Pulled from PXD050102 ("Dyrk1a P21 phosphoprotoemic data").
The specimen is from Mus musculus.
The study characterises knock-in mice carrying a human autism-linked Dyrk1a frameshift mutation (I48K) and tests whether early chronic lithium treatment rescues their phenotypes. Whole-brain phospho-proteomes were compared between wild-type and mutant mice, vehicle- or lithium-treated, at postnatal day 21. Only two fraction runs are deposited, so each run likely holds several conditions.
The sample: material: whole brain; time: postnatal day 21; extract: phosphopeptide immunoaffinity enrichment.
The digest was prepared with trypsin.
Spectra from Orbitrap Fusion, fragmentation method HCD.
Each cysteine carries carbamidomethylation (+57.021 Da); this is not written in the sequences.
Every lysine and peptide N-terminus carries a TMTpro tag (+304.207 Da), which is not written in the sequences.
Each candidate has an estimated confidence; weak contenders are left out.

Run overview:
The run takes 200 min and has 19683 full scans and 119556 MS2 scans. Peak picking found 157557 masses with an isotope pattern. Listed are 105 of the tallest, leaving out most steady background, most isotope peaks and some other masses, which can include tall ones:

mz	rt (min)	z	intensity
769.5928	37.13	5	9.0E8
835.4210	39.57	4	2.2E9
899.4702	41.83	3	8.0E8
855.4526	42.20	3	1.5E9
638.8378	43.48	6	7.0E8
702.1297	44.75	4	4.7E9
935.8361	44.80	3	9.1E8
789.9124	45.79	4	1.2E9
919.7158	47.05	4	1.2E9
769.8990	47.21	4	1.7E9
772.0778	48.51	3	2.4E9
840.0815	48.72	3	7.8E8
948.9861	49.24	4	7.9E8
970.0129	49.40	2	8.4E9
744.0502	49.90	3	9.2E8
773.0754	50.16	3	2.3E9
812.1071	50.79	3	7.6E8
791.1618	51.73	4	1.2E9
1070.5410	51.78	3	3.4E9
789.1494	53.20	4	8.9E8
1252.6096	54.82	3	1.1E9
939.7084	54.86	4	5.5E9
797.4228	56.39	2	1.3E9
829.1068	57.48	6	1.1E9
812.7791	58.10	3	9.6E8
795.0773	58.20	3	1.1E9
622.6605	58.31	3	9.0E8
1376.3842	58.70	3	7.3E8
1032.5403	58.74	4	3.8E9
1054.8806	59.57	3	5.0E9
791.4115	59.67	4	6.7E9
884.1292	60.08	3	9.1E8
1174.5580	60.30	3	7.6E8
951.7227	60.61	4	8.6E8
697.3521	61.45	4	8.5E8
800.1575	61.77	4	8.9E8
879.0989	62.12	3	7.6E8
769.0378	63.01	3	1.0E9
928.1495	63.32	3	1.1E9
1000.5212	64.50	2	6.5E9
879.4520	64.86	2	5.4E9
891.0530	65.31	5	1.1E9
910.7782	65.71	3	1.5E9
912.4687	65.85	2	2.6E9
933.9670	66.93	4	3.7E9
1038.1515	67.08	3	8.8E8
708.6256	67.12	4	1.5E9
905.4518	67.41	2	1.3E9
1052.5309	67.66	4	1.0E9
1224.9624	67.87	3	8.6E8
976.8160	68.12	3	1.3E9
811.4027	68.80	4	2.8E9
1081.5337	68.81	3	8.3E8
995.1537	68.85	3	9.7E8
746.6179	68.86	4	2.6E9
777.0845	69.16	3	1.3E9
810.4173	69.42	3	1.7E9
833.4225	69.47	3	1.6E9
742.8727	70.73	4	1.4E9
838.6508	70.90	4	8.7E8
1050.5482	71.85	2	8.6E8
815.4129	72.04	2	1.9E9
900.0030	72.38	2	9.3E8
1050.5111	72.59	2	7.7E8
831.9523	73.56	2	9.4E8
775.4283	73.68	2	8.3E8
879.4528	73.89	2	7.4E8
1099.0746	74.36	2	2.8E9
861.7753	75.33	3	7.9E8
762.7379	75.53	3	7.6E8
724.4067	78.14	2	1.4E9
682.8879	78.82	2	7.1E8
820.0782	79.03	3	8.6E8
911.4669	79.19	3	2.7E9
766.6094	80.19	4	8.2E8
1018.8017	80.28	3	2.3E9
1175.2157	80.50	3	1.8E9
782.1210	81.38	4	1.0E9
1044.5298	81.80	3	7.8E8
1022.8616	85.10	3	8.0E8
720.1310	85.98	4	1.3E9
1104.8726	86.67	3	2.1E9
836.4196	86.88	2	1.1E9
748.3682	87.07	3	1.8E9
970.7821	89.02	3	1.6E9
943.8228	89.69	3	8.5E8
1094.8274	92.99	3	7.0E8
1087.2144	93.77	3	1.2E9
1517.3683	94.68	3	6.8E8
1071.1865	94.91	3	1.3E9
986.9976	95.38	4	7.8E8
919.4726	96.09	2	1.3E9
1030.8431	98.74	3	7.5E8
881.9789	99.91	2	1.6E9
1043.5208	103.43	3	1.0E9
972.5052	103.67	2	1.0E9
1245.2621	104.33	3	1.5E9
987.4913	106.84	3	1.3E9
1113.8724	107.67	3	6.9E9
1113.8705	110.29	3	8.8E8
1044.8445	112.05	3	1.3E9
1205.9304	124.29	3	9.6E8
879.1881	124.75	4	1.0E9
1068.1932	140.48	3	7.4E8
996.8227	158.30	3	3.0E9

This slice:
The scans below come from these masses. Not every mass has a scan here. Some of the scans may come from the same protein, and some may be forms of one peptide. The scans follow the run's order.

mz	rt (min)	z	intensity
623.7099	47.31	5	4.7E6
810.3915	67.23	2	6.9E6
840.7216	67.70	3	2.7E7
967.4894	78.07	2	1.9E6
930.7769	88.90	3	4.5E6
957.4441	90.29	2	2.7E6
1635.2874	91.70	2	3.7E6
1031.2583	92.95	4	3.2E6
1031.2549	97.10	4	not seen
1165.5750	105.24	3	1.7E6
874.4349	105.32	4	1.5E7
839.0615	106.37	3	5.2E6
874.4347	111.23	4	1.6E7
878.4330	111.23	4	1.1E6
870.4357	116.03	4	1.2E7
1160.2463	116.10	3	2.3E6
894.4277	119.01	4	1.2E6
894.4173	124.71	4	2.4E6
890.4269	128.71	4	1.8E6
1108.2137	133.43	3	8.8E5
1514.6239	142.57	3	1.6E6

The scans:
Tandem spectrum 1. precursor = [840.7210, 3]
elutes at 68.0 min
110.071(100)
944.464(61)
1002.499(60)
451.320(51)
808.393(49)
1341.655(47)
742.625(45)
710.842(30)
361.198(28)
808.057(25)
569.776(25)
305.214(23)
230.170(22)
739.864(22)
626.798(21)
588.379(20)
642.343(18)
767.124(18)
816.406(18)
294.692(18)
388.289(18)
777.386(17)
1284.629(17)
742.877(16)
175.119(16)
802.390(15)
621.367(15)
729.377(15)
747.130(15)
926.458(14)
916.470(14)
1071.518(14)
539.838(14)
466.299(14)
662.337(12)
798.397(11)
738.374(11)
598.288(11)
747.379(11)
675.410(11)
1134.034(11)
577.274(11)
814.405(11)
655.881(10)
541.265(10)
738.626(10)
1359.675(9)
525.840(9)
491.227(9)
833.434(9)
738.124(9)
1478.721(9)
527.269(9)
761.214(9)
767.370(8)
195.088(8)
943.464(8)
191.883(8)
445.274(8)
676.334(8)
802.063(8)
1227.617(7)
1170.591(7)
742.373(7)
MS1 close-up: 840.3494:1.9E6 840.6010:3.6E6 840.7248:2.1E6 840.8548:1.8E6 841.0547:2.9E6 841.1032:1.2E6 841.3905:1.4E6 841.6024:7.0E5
Labelled peaks: {"y1": 175.119, "y2": 361.198, "y4": 577.274, "y6": 777.386, "y8": 1002.499, "b3": 642.343, "b4": 729.377, "b5": 816.406, "b6": 944.464, "b7++": 541.265, "b8++": 569.776, "b9++": 598.288, "b10++": 626.798, "b11++": 676.334, "y9-H3PO4": 1071.518, "y10-H3PO4": 1170.591, "y11-H3PO4": 1227.617, "y12-H3PO4": 1284.629, "y13-H3PO4": 1341.655, "y14-H3PO4": 1478.721, "y14-H3PO4++": 739.864, "b5-H2O": 798.397, "b6-H2O": 926.458, "b12-H3PO4++": 710.842, "a6": 916.470, "parent-H3PO4+++": 808.057, "internal HG": 195.088, "Imm-H": 110.071, "tag ion": 305.214, "parent-H3PO4+++ M+1": 808.393}
Top candidate: SSYSSQHGGGVS[Phospho]PQSLSEWR
Estimated confidence: secure
Source protein: Membrane-associated phosphatidylinositol transfer protein 1 (Pitpnm1, O35954)

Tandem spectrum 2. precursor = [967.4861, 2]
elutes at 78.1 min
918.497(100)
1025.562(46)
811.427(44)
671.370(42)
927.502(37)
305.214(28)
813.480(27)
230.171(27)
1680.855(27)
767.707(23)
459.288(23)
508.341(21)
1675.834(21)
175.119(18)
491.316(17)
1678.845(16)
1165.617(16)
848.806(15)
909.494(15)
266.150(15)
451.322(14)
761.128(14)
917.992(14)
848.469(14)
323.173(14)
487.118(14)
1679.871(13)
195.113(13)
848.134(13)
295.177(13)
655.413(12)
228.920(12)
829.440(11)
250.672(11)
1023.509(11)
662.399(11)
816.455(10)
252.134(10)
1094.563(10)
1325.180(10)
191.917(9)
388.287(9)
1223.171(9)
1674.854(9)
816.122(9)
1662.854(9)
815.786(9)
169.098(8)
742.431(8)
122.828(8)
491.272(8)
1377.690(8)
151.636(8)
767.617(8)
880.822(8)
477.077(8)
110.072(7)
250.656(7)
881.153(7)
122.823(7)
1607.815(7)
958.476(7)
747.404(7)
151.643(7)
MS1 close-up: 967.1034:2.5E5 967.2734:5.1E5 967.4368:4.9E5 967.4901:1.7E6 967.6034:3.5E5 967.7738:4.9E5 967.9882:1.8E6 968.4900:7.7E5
Labelled peaks: {"y1": 451.322, "y2": 508.341, "y3": 655.413, "y4": 742.431, "y5": 813.480, "y7": 1025.562, "b2": 459.288, "b4": 671.370, "y2-NH3": 491.316, "y9-H3PO4": 1165.617, "y11-H3PO4": 1377.690, "b6-H3PO4": 811.427, "b8-H3PO4": 1023.509, "b9-H3PO4": 1094.563, "parent-H3PO4++": 918.497, "parent-H2O++": 958.476, "tag ion": 305.214}
Top candidate: PGPDAS[Phospho]PDASFGK
Estimated confidence: secure
Source protein: Membrane-associated phosphatidylinositol transfer protein 1 (Pitpnm1, O35954)

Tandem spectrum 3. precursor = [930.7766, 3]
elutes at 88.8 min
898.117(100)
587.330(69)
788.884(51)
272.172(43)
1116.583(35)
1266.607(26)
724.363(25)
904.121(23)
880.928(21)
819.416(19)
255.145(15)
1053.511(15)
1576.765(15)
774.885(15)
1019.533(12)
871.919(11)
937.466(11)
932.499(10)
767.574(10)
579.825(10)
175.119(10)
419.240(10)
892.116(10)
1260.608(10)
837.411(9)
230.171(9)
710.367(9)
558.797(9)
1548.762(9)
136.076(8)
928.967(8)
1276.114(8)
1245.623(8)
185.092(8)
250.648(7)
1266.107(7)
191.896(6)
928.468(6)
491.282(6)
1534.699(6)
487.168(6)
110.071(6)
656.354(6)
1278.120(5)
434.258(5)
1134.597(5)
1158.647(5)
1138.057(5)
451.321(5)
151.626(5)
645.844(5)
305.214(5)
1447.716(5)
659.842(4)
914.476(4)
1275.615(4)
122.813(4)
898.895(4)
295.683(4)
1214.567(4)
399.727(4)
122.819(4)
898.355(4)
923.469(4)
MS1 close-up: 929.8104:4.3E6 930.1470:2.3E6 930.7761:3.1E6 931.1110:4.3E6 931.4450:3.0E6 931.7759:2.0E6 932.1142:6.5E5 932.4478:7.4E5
Labelled peaks: {"y1": 175.119, "y2": 272.172, "y3": 419.240, "y5": 587.330, "y10": 1214.567, "b1": 434.258, "b2++": 295.683, "b7": 1158.647, "b7++": 579.825, "b8++": 659.842, "b9": 1447.716, "b9++": 724.363, "b10": 1576.765, "b10++": 788.884, "b11++": 837.411, "b12++": 880.928, "b13++": 937.466, "y2-NH3": 255.145, "y6-H3PO4": 656.354, "y7-H3PO4": 819.416, "y8-H3PO4": 932.499, "y9-H3PO4": 1019.533, "y10-H3PO4": 1116.583, "y10-H3PO4++": 558.797, "y11-H3PO4": 1245.623, "y13-H3PO4": 1534.699, "b4-NH3++": 399.727, "b12-H2O++": 871.919, "b13-H2O++": 928.468, "b15-H3PO4++": 1053.511, "a10": 1548.762, "parent-H3PO4+++": 898.117, "internal PS": 185.092, "Imm-Y": 136.076, "tag ion": 305.214, "b13-H2O++ M+1": 928.967}
Top candidate: ERPQLTECEEPSIYS[Phospho]PAFPR
Estimated confidence: secure
Source protein: Membrane-associated phosphatidylinositol transfer protein 1 (Pitpnm1, O35954)

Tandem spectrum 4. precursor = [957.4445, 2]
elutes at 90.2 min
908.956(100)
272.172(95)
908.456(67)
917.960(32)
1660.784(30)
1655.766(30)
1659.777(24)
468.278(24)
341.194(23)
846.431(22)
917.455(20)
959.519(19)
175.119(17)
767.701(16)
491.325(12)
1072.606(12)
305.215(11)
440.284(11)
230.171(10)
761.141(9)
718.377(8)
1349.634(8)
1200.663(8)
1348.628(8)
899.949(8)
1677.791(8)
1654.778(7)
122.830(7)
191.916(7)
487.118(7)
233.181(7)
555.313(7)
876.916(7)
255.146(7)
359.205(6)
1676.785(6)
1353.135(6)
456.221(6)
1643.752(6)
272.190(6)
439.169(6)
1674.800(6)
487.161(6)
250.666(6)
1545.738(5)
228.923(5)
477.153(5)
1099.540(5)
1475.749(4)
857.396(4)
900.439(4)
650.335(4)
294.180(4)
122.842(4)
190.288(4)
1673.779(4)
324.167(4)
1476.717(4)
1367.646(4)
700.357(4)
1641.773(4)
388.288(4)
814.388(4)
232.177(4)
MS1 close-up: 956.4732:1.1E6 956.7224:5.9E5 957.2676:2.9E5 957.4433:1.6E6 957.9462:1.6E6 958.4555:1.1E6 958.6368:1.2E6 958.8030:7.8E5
Labelled peaks: {"y1": 175.119, "y2": 272.172, "y3": 439.169, "b1": 468.278, "b2": 555.313, "b3": 718.377, "b4": 846.431, "b5": 959.519, "b6": 1072.606, "b7": 1200.663, "y2-NH3": 255.146, "y3-H3PO4": 341.194, "y4-H3PO4": 456.221, "y7-H3PO4": 857.396, "y11-H3PO4": 1348.628, "b3-H2O": 700.357, "b11-H3PO4": 1641.773, "a1": 440.284, "parent-H3PO4++": 908.456, "tag ion": 305.215, "parent-H3PO4++ M+1": 908.956, "y11-H3PO4 M+1": 1349.634}
Top candidate: YSYQLLQCDS[Phospho]PR
Estimated confidence: secure
Source protein: Histone-lysine N-methyltransferase SETD5 (Setd5, Q5XJV7)

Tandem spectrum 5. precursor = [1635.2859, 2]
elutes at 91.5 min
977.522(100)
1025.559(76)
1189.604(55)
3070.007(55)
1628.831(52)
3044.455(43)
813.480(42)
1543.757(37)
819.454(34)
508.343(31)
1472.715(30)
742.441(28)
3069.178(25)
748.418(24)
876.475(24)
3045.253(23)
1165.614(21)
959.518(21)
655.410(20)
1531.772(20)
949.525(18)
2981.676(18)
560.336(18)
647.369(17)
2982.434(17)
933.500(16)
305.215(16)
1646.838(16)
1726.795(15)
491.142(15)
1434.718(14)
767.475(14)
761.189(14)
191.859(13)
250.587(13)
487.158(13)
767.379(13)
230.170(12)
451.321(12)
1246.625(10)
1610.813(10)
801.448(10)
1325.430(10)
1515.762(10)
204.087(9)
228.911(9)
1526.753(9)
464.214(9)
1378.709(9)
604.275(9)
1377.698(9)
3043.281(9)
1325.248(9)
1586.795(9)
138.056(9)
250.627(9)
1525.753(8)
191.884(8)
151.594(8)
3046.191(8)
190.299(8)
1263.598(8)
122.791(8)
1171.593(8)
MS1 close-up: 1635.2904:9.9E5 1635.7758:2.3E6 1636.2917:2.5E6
Against scan 2, the neutral mass is about 1335.60 Da heavier. Recurring here: scan 2's y1, y2, y3, y4, y5 and y7.
Labelled peaks: {"y1": 451.321, "y2": 508.343, "y3": 655.410, "y4": 742.441, "y5": 813.480, "y7": 1025.559, "y9": 1263.598, "y14": 1726.795, "b3": 560.336, "b4": 647.369, "b5": 748.418, "b6": 819.454, "b7": 876.475, "b8": 977.522, "b10": 1189.604, "b11": 1246.625, "b13": 1472.715, "b14": 1543.757, "y9-H3PO4": 1165.614, "y11-H3PO4": 1377.698, "y12-H3PO4": 1434.718, "y13-H3PO4": 1531.772, "y14-H3PO4": 1628.831, "b6-H2O": 801.448, "b8-H2O": 959.518, "b10-H2O": 1171.593, "b14-H2O": 1525.753, "a8": 949.525, "a14": 1515.762, "internal PPGPD": 464.214, "tag ion": 305.215, "y11-H3PO4 M+1": 1378.709, "b14-H2O M+1": 1526.753}
Top candidate: PGTSTAGTPDGPEAPPGPDAS[Phospho]PDASFGK
Estimated confidence: secure
Source protein: Membrane-associated phosphatidylinositol transfer protein 1 (Pitpnm1, O35954)

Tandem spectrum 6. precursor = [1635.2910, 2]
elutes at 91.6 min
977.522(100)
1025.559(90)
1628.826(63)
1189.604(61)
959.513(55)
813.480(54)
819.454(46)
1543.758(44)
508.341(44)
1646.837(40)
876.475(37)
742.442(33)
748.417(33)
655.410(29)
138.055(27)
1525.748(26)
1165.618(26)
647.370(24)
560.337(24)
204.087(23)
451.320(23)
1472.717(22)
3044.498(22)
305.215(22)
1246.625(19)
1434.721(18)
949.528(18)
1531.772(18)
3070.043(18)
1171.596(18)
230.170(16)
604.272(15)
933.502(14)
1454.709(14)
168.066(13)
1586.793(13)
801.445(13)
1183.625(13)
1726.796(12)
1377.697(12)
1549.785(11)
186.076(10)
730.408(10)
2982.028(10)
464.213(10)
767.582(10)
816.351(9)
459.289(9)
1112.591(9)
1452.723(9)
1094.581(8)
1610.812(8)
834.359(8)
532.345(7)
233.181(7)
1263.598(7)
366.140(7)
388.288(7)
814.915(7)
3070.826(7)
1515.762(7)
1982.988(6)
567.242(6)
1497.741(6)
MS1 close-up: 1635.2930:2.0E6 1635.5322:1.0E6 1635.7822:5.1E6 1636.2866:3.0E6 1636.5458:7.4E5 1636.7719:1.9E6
Same precursor as scan 5 and at about the same time. The peaks in common include that scan's y1, y2, y3, y4, y5, y7, y9 and y14.
Labelled peaks: {"y1": 451.320, "y2": 508.341, "y3": 655.410, "y4": 742.442, "y5": 813.480, "y7": 1025.559, "y9": 1263.598, "y14": 1726.796, "b2": 459.289, "b3": 560.337, "b4": 647.370, "b5": 748.417, "b6": 819.454, "b7": 876.475, "b8": 977.522, "b10": 1189.604, "b11": 1246.625, "b13": 1472.717, "b14": 1543.758, "y8-H3PO4": 1094.581, "y9-H3PO4": 1165.618, "y11-H3PO4": 1377.697, "y12-H3PO4": 1434.721, "y13-H3PO4": 1531.772, "y14-H3PO4": 1628.826, "y14-H3PO4++": 814.915, "y18-H3PO4": 1982.988, "b5-H2O": 730.408, "b6-H2O": 801.445, "b8-H2O": 959.513, "b10-H2O": 1171.596, "b13-H2O": 1454.709, "b14-H2O": 1525.748, "a3": 532.345, "a8": 949.528, "a14": 1515.762, "internal PPGPD": 464.213, "internal PDGPEA": 567.242, "tag ion": 305.215}
Top candidate: PGTSTAGTPDGPEAPPGPDAS[Phospho]PDASFGK
Estimated confidence: secure
Source protein: Membrane-associated phosphatidylinositol transfer protein 1 (Pitpnm1, O35954)

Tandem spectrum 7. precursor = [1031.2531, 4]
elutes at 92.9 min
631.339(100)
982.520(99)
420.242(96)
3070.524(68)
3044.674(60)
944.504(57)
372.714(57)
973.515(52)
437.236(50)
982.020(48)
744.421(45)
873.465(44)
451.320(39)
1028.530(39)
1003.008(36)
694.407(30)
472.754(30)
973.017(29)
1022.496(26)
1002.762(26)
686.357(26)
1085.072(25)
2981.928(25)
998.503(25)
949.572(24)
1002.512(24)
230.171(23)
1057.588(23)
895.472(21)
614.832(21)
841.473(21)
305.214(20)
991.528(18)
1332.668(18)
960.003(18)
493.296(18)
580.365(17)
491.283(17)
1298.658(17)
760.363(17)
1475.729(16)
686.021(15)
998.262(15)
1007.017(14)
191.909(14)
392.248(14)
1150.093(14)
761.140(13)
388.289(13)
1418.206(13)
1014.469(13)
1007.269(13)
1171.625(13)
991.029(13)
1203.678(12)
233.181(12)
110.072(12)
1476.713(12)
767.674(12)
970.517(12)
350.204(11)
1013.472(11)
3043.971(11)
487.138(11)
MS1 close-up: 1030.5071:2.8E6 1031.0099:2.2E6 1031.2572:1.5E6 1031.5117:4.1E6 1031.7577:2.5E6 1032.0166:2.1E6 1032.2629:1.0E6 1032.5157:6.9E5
Labelled peaks: {"y1": 451.320, "y2": 580.365, "y3": 694.407, "y4": 841.473, "y5": 970.517, "y9++": 895.472, "y10++": 960.003, "y11++": 1028.530, "y11+++": 686.021, "y12++": 1085.072, "b1": 420.242, "b3": 631.339, "b4": 744.421, "b5": 873.465, "b6": 944.504, "b7": 1057.588, "b8": 1171.625, "a1": 392.248, "Imm-H": 110.072, "tag ion": 305.214, "y11+++ M+1": 686.357}
Top candidate: DPNIEALNGNSS[Phospho]DIEIHEKEEEEFNEK
Estimated confidence: uncertain
Lower-ranked matches: DPNIEALNGNS[Phospho]SDIEIHEKEEEEFNEK, uncertain
These differ only in where the modification sits.
Source protein: Fasciculation and elongation protein zeta-1 (Fez1, Q8K0X8)

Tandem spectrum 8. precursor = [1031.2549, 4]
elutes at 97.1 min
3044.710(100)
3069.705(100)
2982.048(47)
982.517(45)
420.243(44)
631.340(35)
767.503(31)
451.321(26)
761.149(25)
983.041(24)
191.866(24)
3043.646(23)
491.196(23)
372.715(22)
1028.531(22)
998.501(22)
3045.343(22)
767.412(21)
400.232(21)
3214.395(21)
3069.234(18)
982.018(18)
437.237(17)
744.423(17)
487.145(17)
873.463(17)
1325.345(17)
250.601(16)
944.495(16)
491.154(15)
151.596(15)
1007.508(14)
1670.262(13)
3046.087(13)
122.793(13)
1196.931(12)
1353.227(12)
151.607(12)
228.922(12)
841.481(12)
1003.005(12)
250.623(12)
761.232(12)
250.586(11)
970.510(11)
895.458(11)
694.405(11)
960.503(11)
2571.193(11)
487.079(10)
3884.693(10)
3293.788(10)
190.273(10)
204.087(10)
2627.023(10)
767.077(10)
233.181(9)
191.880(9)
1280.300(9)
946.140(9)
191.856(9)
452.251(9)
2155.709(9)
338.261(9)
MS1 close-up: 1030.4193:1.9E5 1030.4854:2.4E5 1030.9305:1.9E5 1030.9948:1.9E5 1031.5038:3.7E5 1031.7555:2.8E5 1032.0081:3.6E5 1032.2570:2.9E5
Labelled peaks: {"y1": 451.321, "y3": 694.405, "y4": 841.481, "y5": 970.510, "y11++": 1028.531, "b1": 420.243, "b3": 631.340, "b4": 744.423, "b5": 873.463, "b6": 944.495}
Top candidate: DPNIEALNGNS[Phospho]SDIEIHEKEEEEFNEK
Estimated confidence: uncertain
Lower-ranked matches: DPNIEALNGNSS[Phospho]DIEIHEKEEEEFNEK, uncertain
These differ only in where the modification sits.
Source protein: Fasciculation and elongation protein zeta-1 (Fez1, Q8K0X8)

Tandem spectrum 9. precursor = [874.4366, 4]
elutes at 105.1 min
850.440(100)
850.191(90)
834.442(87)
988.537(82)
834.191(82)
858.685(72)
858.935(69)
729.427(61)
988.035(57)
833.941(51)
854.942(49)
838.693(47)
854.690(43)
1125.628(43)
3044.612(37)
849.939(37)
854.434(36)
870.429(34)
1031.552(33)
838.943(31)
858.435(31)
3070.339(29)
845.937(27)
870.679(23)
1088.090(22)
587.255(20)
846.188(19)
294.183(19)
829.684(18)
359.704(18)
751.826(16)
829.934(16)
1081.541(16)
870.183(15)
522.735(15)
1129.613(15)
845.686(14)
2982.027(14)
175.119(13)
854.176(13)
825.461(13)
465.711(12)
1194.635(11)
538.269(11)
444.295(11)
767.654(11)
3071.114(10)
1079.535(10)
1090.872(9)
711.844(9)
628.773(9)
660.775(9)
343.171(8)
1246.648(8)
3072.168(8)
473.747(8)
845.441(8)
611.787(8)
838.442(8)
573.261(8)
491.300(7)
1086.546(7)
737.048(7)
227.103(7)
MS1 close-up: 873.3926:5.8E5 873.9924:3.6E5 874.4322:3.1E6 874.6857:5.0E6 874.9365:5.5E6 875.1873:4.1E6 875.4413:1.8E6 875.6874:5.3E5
Labelled peaks: {"y1": 175.119, "y4": 444.295, "y7": 729.427, "y11": 1125.628, "y16++": 825.461, "y19++": 988.035, "y20++": 1031.552, "y21++": 1088.090, "b3++": 343.171, "b5++": 465.711, "b6++": 522.735, "b7++": 587.255, "b8++": 660.775, "b3-H3PO4++": 294.183, "b4-H3PO4++": 359.704, "b6-H3PO4++": 473.747, "b7-H3PO4++": 538.269, "b8-H3PO4++": 611.787, "b10-H3PO4++": 711.844, "b10-H2O++": 751.826, "parent-H3PO4++++": 849.939, "parent-CH4SO++++": 858.435, "parent-NH3++++": 870.183, "parent-H3PO4++++ M+1": 850.191, "parent-H3PO4++++ M+2": 850.440, "parent-CH4SO++++ M+1": 858.685, "parent-CH4SO++++ M+2": 858.935, "parent-NH3++++ M+1": 870.429, "parent-NH3++++ M+2": 870.679, "y19++ M+1": 988.537}
Top candidate: RGS[Phospho]MNNEM[Oxidation]LSPEVGPVRDPLADGVEVLGR
Estimated confidence: probable
Source protein: Membrane-associated phosphatidylinositol transfer protein 1 (Pitpnm1, O35954)

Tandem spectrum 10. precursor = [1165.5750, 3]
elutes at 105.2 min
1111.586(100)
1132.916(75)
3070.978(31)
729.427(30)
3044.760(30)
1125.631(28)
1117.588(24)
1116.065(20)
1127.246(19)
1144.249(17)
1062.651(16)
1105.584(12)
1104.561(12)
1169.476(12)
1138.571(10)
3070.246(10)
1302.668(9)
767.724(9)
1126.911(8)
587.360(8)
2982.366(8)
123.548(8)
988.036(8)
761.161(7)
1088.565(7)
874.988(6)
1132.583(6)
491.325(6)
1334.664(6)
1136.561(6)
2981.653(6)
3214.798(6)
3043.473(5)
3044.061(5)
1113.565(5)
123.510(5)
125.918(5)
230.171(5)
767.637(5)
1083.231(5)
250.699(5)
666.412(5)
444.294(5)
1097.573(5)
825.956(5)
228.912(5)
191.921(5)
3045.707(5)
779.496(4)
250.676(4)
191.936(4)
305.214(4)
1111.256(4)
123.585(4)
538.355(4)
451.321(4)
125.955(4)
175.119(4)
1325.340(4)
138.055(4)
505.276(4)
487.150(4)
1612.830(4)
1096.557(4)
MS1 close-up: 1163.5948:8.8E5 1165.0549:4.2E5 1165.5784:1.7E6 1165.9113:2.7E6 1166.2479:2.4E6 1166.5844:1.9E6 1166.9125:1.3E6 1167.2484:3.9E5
Labelled peaks: {"y1": 175.119, "y4": 444.294, "y7": 729.427, "y11": 1125.631, "y17++": 874.988, "y19++": 988.036, "b3-H3PO4": 587.360, "b18-H3PO4++": 1136.561, "b22-H3PO4++": 1334.664, "parent-H3PO4+++": 1132.916, "parent-CH4SO+++": 1144.249, "tag ion": 305.214}
Top candidate: RGS[Phospho]MNNEM[Oxidation]LSPEVGPVRDPLADGVEVLGR
Estimated confidence: outside chance
Lower-ranked matches: RGSM[Oxidation]NNEMLS[Phospho]PEVGPVRDPLADGVEVLGR, outside chance; RGS[Phospho]M[Oxidation]NNEMLSPEVGPVRDPLADGVEVLGR, outside chance
These differ only in where the modification sits.
Source protein: Membrane-associated phosphatidylinositol transfer protein 1 (Pitpnm1, O35954)

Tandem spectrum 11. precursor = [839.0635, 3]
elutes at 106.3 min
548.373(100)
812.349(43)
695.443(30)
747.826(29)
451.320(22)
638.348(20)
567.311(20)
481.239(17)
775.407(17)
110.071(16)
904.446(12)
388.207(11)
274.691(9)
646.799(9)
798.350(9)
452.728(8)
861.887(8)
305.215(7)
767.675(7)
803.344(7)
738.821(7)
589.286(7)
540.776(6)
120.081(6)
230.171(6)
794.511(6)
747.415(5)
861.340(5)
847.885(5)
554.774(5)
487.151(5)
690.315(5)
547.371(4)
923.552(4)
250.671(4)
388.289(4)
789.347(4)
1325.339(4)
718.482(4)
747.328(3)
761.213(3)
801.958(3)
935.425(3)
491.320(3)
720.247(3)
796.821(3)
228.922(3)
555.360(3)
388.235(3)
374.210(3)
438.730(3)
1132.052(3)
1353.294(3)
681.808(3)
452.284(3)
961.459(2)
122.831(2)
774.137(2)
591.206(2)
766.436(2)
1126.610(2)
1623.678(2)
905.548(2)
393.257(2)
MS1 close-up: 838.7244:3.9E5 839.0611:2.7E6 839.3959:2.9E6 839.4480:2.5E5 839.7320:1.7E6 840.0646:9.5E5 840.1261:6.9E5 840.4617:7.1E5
Labelled peaks: {"y1": 451.320, "y2": 548.373, "y2++": 274.691, "y3": 695.443, "y4": 794.511, "y5": 923.552, "b1": 452.284, "b2": 567.311, "b3": 638.348, "b4": 775.407, "b4++": 388.207, "b5": 904.446, "b5++": 452.728, "b6++": 481.239, "b7++": 554.774, "b11++": 796.821, "b12++": 861.340, "y5-H2O": 905.548, "b8-H3PO4++": 589.286, "b9-H3PO4++": 646.799, "b10-H3PO4++": 690.315, "b11-H3PO4++": 747.826, "b12-H3PO4": 1623.678, "b12-H3PO4++": 812.349, "b13-H3PO4++": 861.887, "b14-H3PO4++": 935.425, "a4": 747.415, "Imm-H": 110.071, "Imm-F": 120.081, "tag ion": 305.215}
Top candidate: FDAHEGFS[Phospho]DSDEVFPK
Estimated confidence: secure
Source protein: Membrane-associated phosphatidylinositol transfer protein 1 (Pitpnm1, O35954)

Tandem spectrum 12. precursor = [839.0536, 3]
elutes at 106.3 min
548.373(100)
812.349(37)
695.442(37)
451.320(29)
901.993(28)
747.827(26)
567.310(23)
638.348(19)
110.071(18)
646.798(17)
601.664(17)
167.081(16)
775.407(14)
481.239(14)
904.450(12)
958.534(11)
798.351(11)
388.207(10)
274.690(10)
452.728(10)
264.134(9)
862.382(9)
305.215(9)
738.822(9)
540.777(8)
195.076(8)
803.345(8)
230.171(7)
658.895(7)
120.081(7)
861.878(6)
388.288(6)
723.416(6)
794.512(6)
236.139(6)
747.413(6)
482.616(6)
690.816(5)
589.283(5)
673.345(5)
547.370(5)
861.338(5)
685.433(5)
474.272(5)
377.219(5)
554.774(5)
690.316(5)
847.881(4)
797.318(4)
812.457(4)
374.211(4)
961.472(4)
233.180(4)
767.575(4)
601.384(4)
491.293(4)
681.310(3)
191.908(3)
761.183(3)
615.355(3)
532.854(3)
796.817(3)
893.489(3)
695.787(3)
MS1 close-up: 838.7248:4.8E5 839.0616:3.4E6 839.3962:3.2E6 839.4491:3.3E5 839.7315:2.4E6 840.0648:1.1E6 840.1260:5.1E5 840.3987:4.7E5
Same precursor as scan 11 and at about the same time. Recurring here: scan 11's b7++, b11++, b12++, y1, y2, y2++, y3 and y4.
Labelled peaks: {"y1": 451.320, "y2": 548.373, "y2++": 274.690, "y3": 695.442, "y4": 794.512, "b2": 567.310, "b3": 638.348, "b4": 775.407, "b4++": 388.207, "b5": 904.450, "b5++": 452.728, "b6": 961.472, "b6++": 481.239, "b7++": 554.774, "b9++": 695.787, "b11++": 796.817, "b12++": 861.338, "y12-NH3++": 862.382, "b8-H3PO4++": 589.283, "b9-H3PO4++": 646.798, "b10-H3PO4++": 690.316, "b11-H3PO4++": 747.827, "b12-H3PO4++": 812.349, "b13-H3PO4++": 861.878, "a4": 747.413, "Imm-H": 110.071, "Imm-F": 120.081, "tag ion": 305.215, "b10-H3PO4++ M+1": 690.816, "b11++ M+1": 797.318}
Top candidate: FDAHEGFS[Phospho]DSDEVFPK
Estimated confidence: secure
Source protein: Membrane-associated phosphatidylinositol transfer protein 1 (Pitpnm1, O35954)

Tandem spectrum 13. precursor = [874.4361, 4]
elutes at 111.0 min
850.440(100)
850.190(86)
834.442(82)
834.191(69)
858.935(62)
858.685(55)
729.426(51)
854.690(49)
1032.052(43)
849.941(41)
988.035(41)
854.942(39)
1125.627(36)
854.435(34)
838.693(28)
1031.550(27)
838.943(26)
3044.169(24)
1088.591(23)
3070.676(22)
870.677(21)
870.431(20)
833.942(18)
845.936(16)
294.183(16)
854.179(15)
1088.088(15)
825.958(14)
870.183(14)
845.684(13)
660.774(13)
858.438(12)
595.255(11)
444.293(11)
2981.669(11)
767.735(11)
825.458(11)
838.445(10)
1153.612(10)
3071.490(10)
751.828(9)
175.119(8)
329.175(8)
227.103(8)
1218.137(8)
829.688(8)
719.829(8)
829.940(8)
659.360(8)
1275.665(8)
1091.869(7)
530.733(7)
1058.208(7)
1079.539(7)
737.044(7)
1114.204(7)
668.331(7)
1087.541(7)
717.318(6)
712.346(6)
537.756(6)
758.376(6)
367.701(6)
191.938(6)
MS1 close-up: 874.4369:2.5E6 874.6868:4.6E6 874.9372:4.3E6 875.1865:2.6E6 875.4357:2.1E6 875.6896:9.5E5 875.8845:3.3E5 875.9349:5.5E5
Same precursor as scan 9, but 6 min later. A modification may sit on another residue here, which would move the fragments between the two sites. Recurring here: that scan's y1, y4, y7, y11, y16++, y19++, y20++ and y21++.
Labelled peaks: {"y1": 175.119, "y4": 444.293, "y7": 729.426, "y11": 1125.627, "y16++": 825.458, "y19++": 988.035, "y20++": 1031.550, "y21++": 1088.088, "y22++": 1153.612, "y23++": 1218.137, "y24+++": 850.440, "b6++": 530.733, "b7++": 595.255, "b8++": 660.774, "b9++": 717.318, "b3-H3PO4++": 294.183, "b4-H3PO4++": 367.701, "b9-H3PO4++": 668.331, "b10-H2O++": 751.828, "parent-H3PO4++++": 849.941, "parent-CH4SO++++": 858.438, "parent-NH3++++": 870.183, "y16++ M+1": 825.958, "parent-H3PO4++++ M+1": 850.190, "parent-NH3++++ M+1": 870.431, "parent-NH3++++ M+2": 870.677, "y20++ M+1": 1032.052, "y21++ M+1": 1088.591}
Top candidate: RGS[Phospho]M[Oxidation]NNEMLSPEVGPVRDPLADGVEVLGR
Estimated confidence: probable
Source protein: Membrane-associated phosphatidylinositol transfer protein 1 (Pitpnm1, O35954)

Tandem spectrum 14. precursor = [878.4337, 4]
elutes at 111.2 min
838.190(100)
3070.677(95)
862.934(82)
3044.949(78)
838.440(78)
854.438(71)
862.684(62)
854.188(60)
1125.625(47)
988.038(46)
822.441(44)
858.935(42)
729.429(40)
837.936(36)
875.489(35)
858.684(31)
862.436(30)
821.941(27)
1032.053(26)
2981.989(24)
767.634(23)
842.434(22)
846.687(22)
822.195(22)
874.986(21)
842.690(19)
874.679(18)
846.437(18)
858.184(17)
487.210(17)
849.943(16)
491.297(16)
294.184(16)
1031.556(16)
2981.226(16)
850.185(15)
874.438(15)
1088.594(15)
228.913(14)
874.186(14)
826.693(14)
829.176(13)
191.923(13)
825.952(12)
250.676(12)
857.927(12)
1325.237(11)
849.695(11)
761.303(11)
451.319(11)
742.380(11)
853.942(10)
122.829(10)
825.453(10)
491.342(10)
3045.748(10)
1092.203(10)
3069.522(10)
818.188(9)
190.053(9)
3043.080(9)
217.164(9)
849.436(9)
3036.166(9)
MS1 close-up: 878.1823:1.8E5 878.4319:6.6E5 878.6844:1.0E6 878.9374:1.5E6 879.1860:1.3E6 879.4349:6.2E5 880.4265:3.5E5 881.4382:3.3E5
Compared with scan 9, the neutral mass is about 15.99 Da heavier. Recurring here: scan 9's y7, y11, y16++, y19++ and y20++.
Labelled peaks: {"y7": 729.429, "y11": 1125.625, "y16++": 825.453, "y17++": 874.986, "y19++": 988.038, "y20++": 1031.556, "b3-H3PO4++": 294.184, "parent-H3PO4++++": 853.942, "parent-CH4SO++++": 862.436, "parent-NH3++++": 874.186, "y16++ M+1": 825.952, "parent-CH4SO++++ M+1": 862.684, "parent-CH4SO++++ M+2": 862.934, "parent-NH3++++ M+1": 874.438, "y17++ M+1": 875.489, "y20++ M+1": 1032.053}
Top candidate: RGS[Phospho]M[Oxidation]NNEM[Oxidation]LSPEVGPVRDPLADGVEVLGR
Estimated confidence: favoured
Lower-ranked matches: RGSM[Oxidation]NNEM[Oxidation]LS[Phospho]PEVGPVRDPLADGVEVLGR, outside chance
These differ only in where the modification sits.
Source protein: Membrane-associated phosphatidylinositol transfer protein 1 (Pitpnm1, O35954)

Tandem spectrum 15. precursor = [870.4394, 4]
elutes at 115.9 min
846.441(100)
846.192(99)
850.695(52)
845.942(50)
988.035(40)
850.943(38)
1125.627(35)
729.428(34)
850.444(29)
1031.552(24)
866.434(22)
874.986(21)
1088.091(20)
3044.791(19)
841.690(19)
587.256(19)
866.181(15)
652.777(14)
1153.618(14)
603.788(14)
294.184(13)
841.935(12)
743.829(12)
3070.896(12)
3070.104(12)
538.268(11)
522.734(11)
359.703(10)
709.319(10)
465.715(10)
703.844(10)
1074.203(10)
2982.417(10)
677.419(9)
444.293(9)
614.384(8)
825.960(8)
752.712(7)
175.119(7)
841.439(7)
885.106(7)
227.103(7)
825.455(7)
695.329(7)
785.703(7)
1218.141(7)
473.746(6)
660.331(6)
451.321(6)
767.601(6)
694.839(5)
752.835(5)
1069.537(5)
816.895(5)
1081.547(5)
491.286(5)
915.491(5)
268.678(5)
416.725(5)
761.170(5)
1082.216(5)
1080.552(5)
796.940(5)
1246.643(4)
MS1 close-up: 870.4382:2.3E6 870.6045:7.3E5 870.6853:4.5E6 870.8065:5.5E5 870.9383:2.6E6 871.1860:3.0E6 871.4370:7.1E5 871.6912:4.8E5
Compared with scan 13, the neutral mass is about 15.99 Da lighter. The peaks in common include that scan's y11, y16++, y19++, y20++, y21++, y22++, y23++ and y24+++. Moved by the same mass, divided by the ion's charge: scan 13's b6++ to 522.734, b7++ to 587.256, b8++ to 652.777, b9++ to 709.319.
Labelled peaks: {"y1": 175.119, "y4": 444.293, "y7": 729.428, "y9": 915.491, "y11": 1125.627, "y15++": 796.940, "y16++": 825.455, "y17++": 874.986, "y19++": 988.035, "y20++": 1031.552, "y21++": 1088.091, "y22++": 1153.618, "y23++": 1218.141, "y24+++": 850.444, "b5++": 465.715, "b6++": 522.734, "b7++": 587.256, "b8++": 652.777, "b9++": 709.319, "b10++": 752.835, "b3-H3PO4++": 294.184, "b4-H3PO4++": 359.703, "b5-H3PO4++": 416.725, "b6-H3PO4++": 473.746, "b7-H3PO4++": 538.268, "b8-H3PO4++": 603.788, "b9-H3PO4++": 660.331, "b10-H3PO4++": 703.844, "b10-H2O++": 743.829, "b12-H3PO4++": 816.895, "b13-H3PO4++": 866.434, "parent-H3PO4++++": 845.942, "parent-NH3++++": 866.181, "internal PE": 227.103, "y16++ M+1": 825.960, "parent-H3PO4++++ M+1": 846.192, "parent-H3PO4++++ M+2": 846.441}
Top candidate: RGS[Phospho]MNNEMLSPEVGPVRDPLADGVEVLGR
Estimated confidence: secure
Source protein: Membrane-associated phosphatidylinositol transfer protein 1 (Pitpnm1, O35954)

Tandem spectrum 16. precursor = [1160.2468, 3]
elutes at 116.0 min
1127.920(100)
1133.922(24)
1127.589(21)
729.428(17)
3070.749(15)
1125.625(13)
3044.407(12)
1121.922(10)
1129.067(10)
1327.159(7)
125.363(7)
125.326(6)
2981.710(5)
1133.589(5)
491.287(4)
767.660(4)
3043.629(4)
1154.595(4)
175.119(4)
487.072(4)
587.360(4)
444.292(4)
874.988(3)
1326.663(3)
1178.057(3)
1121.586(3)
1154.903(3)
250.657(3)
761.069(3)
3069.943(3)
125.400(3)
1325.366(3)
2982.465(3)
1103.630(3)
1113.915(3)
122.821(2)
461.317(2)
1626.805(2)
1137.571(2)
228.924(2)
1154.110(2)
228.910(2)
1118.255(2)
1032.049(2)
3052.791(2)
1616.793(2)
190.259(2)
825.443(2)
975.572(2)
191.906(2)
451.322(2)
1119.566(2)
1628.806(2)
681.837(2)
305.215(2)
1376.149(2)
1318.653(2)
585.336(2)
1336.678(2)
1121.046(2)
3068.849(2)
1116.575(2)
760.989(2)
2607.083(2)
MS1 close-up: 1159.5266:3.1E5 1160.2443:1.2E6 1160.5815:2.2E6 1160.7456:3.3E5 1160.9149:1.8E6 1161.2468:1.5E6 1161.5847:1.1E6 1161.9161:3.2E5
The same neutral mass as scan 15, at another charge and at about the same time. A modification may sit on another residue here, which would move the fragments between the two sites. Shared peaks include that scan's y1, y4, y7, y11 and y17++.
Labelled peaks: {"y1": 175.119, "y4": 444.292, "y7": 729.428, "y11": 1125.625, "y17++": 874.988, "b1": 461.317, "y21-NH3++": 1119.566, "b3-H2O": 587.360, "b22-H3PO4++": 1326.663, "parent-H3PO4+++": 1127.589, "tag ion": 305.215, "b22-H3PO4++ M+1": 1327.159}
Top candidate: RGSMNNEMLS[Phospho]PEVGPVRDPLADGVEVLGR
Estimated confidence: uncertain
Lower-ranked matches: RGS[Phospho]MNNEMLSPEVGPVRDPLADGVEVLGR, uncertain
These differ only in where the modification sits.
Source protein: Membrane-associated phosphatidylinositol transfer protein 1 (Pitpnm1, O35954)

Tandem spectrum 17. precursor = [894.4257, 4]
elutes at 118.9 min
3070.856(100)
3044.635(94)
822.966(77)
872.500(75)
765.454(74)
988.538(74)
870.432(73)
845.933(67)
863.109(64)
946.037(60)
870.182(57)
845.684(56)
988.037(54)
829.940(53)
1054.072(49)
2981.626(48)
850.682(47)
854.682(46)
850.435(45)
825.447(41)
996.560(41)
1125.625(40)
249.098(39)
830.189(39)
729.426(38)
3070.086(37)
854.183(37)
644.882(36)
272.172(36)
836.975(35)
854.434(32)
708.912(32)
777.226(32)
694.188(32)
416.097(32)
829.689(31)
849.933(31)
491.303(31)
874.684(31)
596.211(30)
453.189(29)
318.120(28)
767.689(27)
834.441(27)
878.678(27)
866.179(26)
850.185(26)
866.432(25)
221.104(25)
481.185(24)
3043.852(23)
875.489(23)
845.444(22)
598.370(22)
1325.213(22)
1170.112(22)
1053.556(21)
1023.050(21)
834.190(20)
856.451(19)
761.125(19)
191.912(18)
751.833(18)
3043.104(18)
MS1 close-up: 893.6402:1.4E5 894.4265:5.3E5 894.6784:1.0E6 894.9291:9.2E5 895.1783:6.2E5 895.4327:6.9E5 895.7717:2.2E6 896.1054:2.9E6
Labelled peaks: {"y7": 729.426, "y11": 1125.625, "y16++": 825.447, "y19++": 988.037, "b10-H3PO4++": 751.833, "y19++ M+1": 988.538}
Top candidate: RGS[Phospho]MNNEM[Oxidation]LS[Phospho]PEVGPVRDPLADGVEVLGR
Estimated confidence: outside chance
Lower-ranked matches: RGS[Phospho]M[Oxidation]NNEMLS[Phospho]PEVGPVRDPLADGVEVLGR, outside chance
These differ only in where the modification sits.
Source protein: Membrane-associated phosphatidylinositol transfer protein 1 (Pitpnm1, O35954), if the peptide is right

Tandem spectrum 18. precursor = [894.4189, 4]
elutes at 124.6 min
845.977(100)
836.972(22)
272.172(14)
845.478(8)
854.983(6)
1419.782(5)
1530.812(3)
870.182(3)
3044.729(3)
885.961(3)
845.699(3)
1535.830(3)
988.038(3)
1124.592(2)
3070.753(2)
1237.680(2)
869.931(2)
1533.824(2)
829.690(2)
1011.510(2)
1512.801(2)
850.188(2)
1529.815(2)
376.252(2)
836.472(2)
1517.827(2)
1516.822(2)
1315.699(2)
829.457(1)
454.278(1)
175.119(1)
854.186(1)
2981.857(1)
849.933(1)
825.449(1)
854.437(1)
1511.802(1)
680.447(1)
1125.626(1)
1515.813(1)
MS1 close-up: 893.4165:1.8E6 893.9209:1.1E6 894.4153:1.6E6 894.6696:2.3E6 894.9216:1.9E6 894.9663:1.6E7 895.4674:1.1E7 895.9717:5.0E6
Labelled peaks: {"y1": 175.119, "y11": 1125.626, "y16++": 825.449, "y19++": 988.038, "parent-H3PO4++++": 869.931, "parent-H3PO4++++ M+1": 870.182}
Top candidate: RGS[Phospho]MNNEM[Oxidation]LS[Phospho]PEVGPVRDPLADGVEVLGR
Estimated confidence: outside chance
Lower-ranked matches: RGS[Phospho]M[Oxidation]NNEMLS[Phospho]PEVGPVRDPLADGVEVLGR, outside chance
These differ only in where the modification sits.
Source protein: Membrane-associated phosphatidylinositol transfer protein 1 (Pitpnm1, O35954), if the peptide is right

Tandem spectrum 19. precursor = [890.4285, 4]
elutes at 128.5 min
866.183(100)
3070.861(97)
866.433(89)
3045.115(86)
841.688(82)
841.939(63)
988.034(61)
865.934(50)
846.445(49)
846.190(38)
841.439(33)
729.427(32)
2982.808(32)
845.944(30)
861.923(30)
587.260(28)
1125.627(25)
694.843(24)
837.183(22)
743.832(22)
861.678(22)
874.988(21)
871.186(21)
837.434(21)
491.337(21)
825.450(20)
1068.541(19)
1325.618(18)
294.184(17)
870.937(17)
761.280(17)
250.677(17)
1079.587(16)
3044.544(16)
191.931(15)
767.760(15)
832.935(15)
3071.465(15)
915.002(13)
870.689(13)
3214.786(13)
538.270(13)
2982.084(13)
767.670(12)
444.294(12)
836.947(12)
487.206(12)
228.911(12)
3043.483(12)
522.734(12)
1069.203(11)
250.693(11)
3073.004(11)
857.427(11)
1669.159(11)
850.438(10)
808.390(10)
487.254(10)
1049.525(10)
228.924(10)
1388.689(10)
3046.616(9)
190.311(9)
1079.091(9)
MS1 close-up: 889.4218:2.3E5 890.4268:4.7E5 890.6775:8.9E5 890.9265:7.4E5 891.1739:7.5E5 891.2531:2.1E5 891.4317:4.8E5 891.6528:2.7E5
Relative to scan 15, the neutral mass is about 79.96 Da heavier. The peaks in common include scan 15's b6++, b7++, y4, y7, y11, y16++, y17++ and y19++.
Labelled peaks: {"y4": 444.294, "y7": 729.427, "y11": 1125.627, "y16++": 825.450, "y17++": 874.988, "y19++": 988.034, "b6++": 522.734, "b7++": 587.260, "y21-H3PO4++": 1079.091, "y26-H3PO4++": 1388.689, "b3-H3PO4++": 294.184, "b7-H3PO4++": 538.270, "b10-H3PO4++": 743.832, "parent-H3PO4++++": 865.934, "parent-H3PO4++++ M+1": 866.183, "parent-H3PO4++++ M+2": 866.433, "y21-H3PO4++ M+1": 1079.587}
Top candidate: RGS[Phospho]MNNEMLS[Phospho]PEVGPVRDPLADGVEVLGR
Estimated confidence: probable
Source protein: Membrane-associated phosphatidylinositol transfer protein 1 (Pitpnm1, O35954)

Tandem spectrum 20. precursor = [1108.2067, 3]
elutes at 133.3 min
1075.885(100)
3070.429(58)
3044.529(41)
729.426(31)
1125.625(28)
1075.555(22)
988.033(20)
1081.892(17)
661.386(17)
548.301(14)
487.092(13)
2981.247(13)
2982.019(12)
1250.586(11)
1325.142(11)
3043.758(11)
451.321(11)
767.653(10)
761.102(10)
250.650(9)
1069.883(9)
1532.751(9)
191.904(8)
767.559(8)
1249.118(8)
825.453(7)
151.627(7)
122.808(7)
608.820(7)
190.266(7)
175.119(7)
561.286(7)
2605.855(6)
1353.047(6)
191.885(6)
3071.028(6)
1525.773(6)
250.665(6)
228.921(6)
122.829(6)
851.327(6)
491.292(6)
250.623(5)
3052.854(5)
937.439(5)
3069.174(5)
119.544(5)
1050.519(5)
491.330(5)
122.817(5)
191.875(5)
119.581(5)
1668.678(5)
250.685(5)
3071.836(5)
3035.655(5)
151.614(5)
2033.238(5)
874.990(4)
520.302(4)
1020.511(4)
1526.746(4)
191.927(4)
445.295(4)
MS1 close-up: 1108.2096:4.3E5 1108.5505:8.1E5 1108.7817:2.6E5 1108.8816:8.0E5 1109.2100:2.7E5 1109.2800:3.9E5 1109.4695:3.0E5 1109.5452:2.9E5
Relative to scan 15, the neutral mass is about 156.13 Da lighter. Shared peaks include scan 15's y1, y7, y11, y16++, y17++ and y19++.
Labelled peaks: {"y1": 175.119, "y7": 729.426, "y11": 1125.625, "y16++": 825.453, "y17++": 874.990, "y19++": 988.033, "b6": 937.439, "y23-H2O++": 1249.118, "b9-H3PO4": 1250.586, "b17-H3PO4++": 1050.519, "b27-H3PO4++": 1525.773, "parent-H3PO4+++": 1075.555}
Top candidate: GSMNNEMLS[Phospho]PEVGPVRDPLADGVEVLGR
Estimated confidence: probable
Source protein: Membrane-associated phosphatidylinositol transfer protein 1 (Pitpnm1, O35954)

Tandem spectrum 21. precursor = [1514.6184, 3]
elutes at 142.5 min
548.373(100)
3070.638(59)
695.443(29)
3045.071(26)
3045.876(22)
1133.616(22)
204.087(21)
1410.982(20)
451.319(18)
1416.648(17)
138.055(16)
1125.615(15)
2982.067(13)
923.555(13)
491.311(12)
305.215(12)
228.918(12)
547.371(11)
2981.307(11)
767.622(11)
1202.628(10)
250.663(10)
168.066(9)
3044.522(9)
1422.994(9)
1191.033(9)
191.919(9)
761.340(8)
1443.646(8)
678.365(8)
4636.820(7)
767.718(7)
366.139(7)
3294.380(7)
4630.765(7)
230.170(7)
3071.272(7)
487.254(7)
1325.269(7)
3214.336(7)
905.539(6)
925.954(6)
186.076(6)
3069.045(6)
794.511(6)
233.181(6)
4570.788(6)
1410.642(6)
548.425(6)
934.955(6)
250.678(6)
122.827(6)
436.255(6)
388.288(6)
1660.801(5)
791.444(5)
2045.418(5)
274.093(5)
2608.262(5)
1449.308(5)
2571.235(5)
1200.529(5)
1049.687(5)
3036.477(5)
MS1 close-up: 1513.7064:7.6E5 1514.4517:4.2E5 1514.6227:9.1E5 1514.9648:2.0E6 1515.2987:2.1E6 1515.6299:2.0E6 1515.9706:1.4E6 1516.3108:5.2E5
Relative to scan 11, this peptide measures about 2026.66 Da heavier. Shared peaks include scan 11's y1, y2, y3, y4 and y5.
Labelled peaks: {"y1": 451.319, "y2": 548.373, "y3": 695.443, "y4": 794.511, "y5": 923.555, "y7": 1125.615, "y12": 1660.801, "y14++": 934.955, "b1": 436.255, "b3": 678.365, "b4": 791.444, "b7": 1133.616, "y5-H2O": 905.539, "y14-H2O++": 925.954, "b8-H3PO4": 1202.628, "tag ion": 305.215}
Top candidate: MQNIARDS[Phospho]ENS[Phospho]S[Phospho]EEEFFDAHEGFSDSDEVFPK
Estimated confidence: favoured
Source protein: Membrane-associated phosphatidylinositol transfer protein 1 (Pitpnm1, O35954), if the peptide is right

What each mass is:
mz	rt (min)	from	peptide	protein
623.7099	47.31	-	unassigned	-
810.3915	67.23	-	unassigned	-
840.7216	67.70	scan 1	SSYSSQHGGGVS[Phospho]PQSLSEWR	Pitpnm1
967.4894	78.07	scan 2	PGPDAS[Phospho]PDASFGK	Pitpnm1
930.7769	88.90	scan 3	ERPQLTECEEPSIYS[Phospho]PAFPR	Pitpnm1
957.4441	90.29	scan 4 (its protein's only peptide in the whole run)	YSYQLLQCDS[Phospho]PR	Setd5 (rests on one peptide)
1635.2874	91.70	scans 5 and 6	PGTSTAGTPDGPEAPPGPDAS[Phospho]PDASFGK	Pitpnm1
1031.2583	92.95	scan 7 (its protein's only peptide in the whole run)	DPNIEALNGNSS[Phospho]DIEIHEKEEEEFNEK (site uncertain)	Fez1 (rests on one peptide)
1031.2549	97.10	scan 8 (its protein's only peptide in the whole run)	DPNIEALNGNS[Phospho]SDIEIHEKEEEEFNEK (site uncertain)	Fez1 (rests on one peptide)
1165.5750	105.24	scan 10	RGS[Phospho]MNNEM[Oxidation]LSPEVGPVRDPLADGVEVLGR (site uncertain)	Pitpnm1
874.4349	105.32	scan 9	RGS[Phospho]MNNEM[Oxidation]LSPEVGPVRDPLADGVEVLGR	Pitpnm1
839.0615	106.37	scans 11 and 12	FDAHEGFS[Phospho]DSDEVFPK	Pitpnm1
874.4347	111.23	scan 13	RGS[Phospho]M[Oxidation]NNEMLSPEVGPVRDPLADGVEVLGR	Pitpnm1
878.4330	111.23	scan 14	RGS[Phospho]M[Oxidation]NNEM[Oxidation]LSPEVGPVRDPLADGVEVLGR (site uncertain)	Pitpnm1
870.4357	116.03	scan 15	RGS[Phospho]MNNEMLSPEVGPVRDPLADGVEVLGR	Pitpnm1
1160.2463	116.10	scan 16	RGSMNNEMLS[Phospho]PEVGPVRDPLADGVEVLGR (site uncertain)	Pitpnm1
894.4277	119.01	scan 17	RGS[Phospho]MNNEM[Oxidation]LS[Phospho]PEVGPVRDPLADGVEVLGR (only a guess)	Pitpnm1, if the peptide is right
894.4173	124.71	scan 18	RGS[Phospho]MNNEM[Oxidation]LS[Phospho]PEVGPVRDPLADGVEVLGR (only a guess)	Pitpnm1, if the peptide is right
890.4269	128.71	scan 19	RGS[Phospho]MNNEMLS[Phospho]PEVGPVRDPLADGVEVLGR	Pitpnm1
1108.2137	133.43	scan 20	GSMNNEMLS[Phospho]PEVGPVRDPLADGVEVLGR	Pitpnm1
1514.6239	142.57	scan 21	MQNIARDS[Phospho]ENS[Phospho]S[Phospho]EEEFFDAHEGFSDSDEVFPK (uncertain)	Pitpnm1, if the peptide is right

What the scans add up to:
- Scans 1, 2, 3, 5, 6, 9, 10, 11, 12, 13, 14, 15, 16, 19 and 20: 7 peptides of Membrane-associated phosphatidylinositol transfer protein 1 (Pitpnm1, O35954). These scans cover residues 280-307, 315-334, 351-366, 591-619 and 881-900 of its 1243 residues. Scans 17, 18 and 21 may belong here too.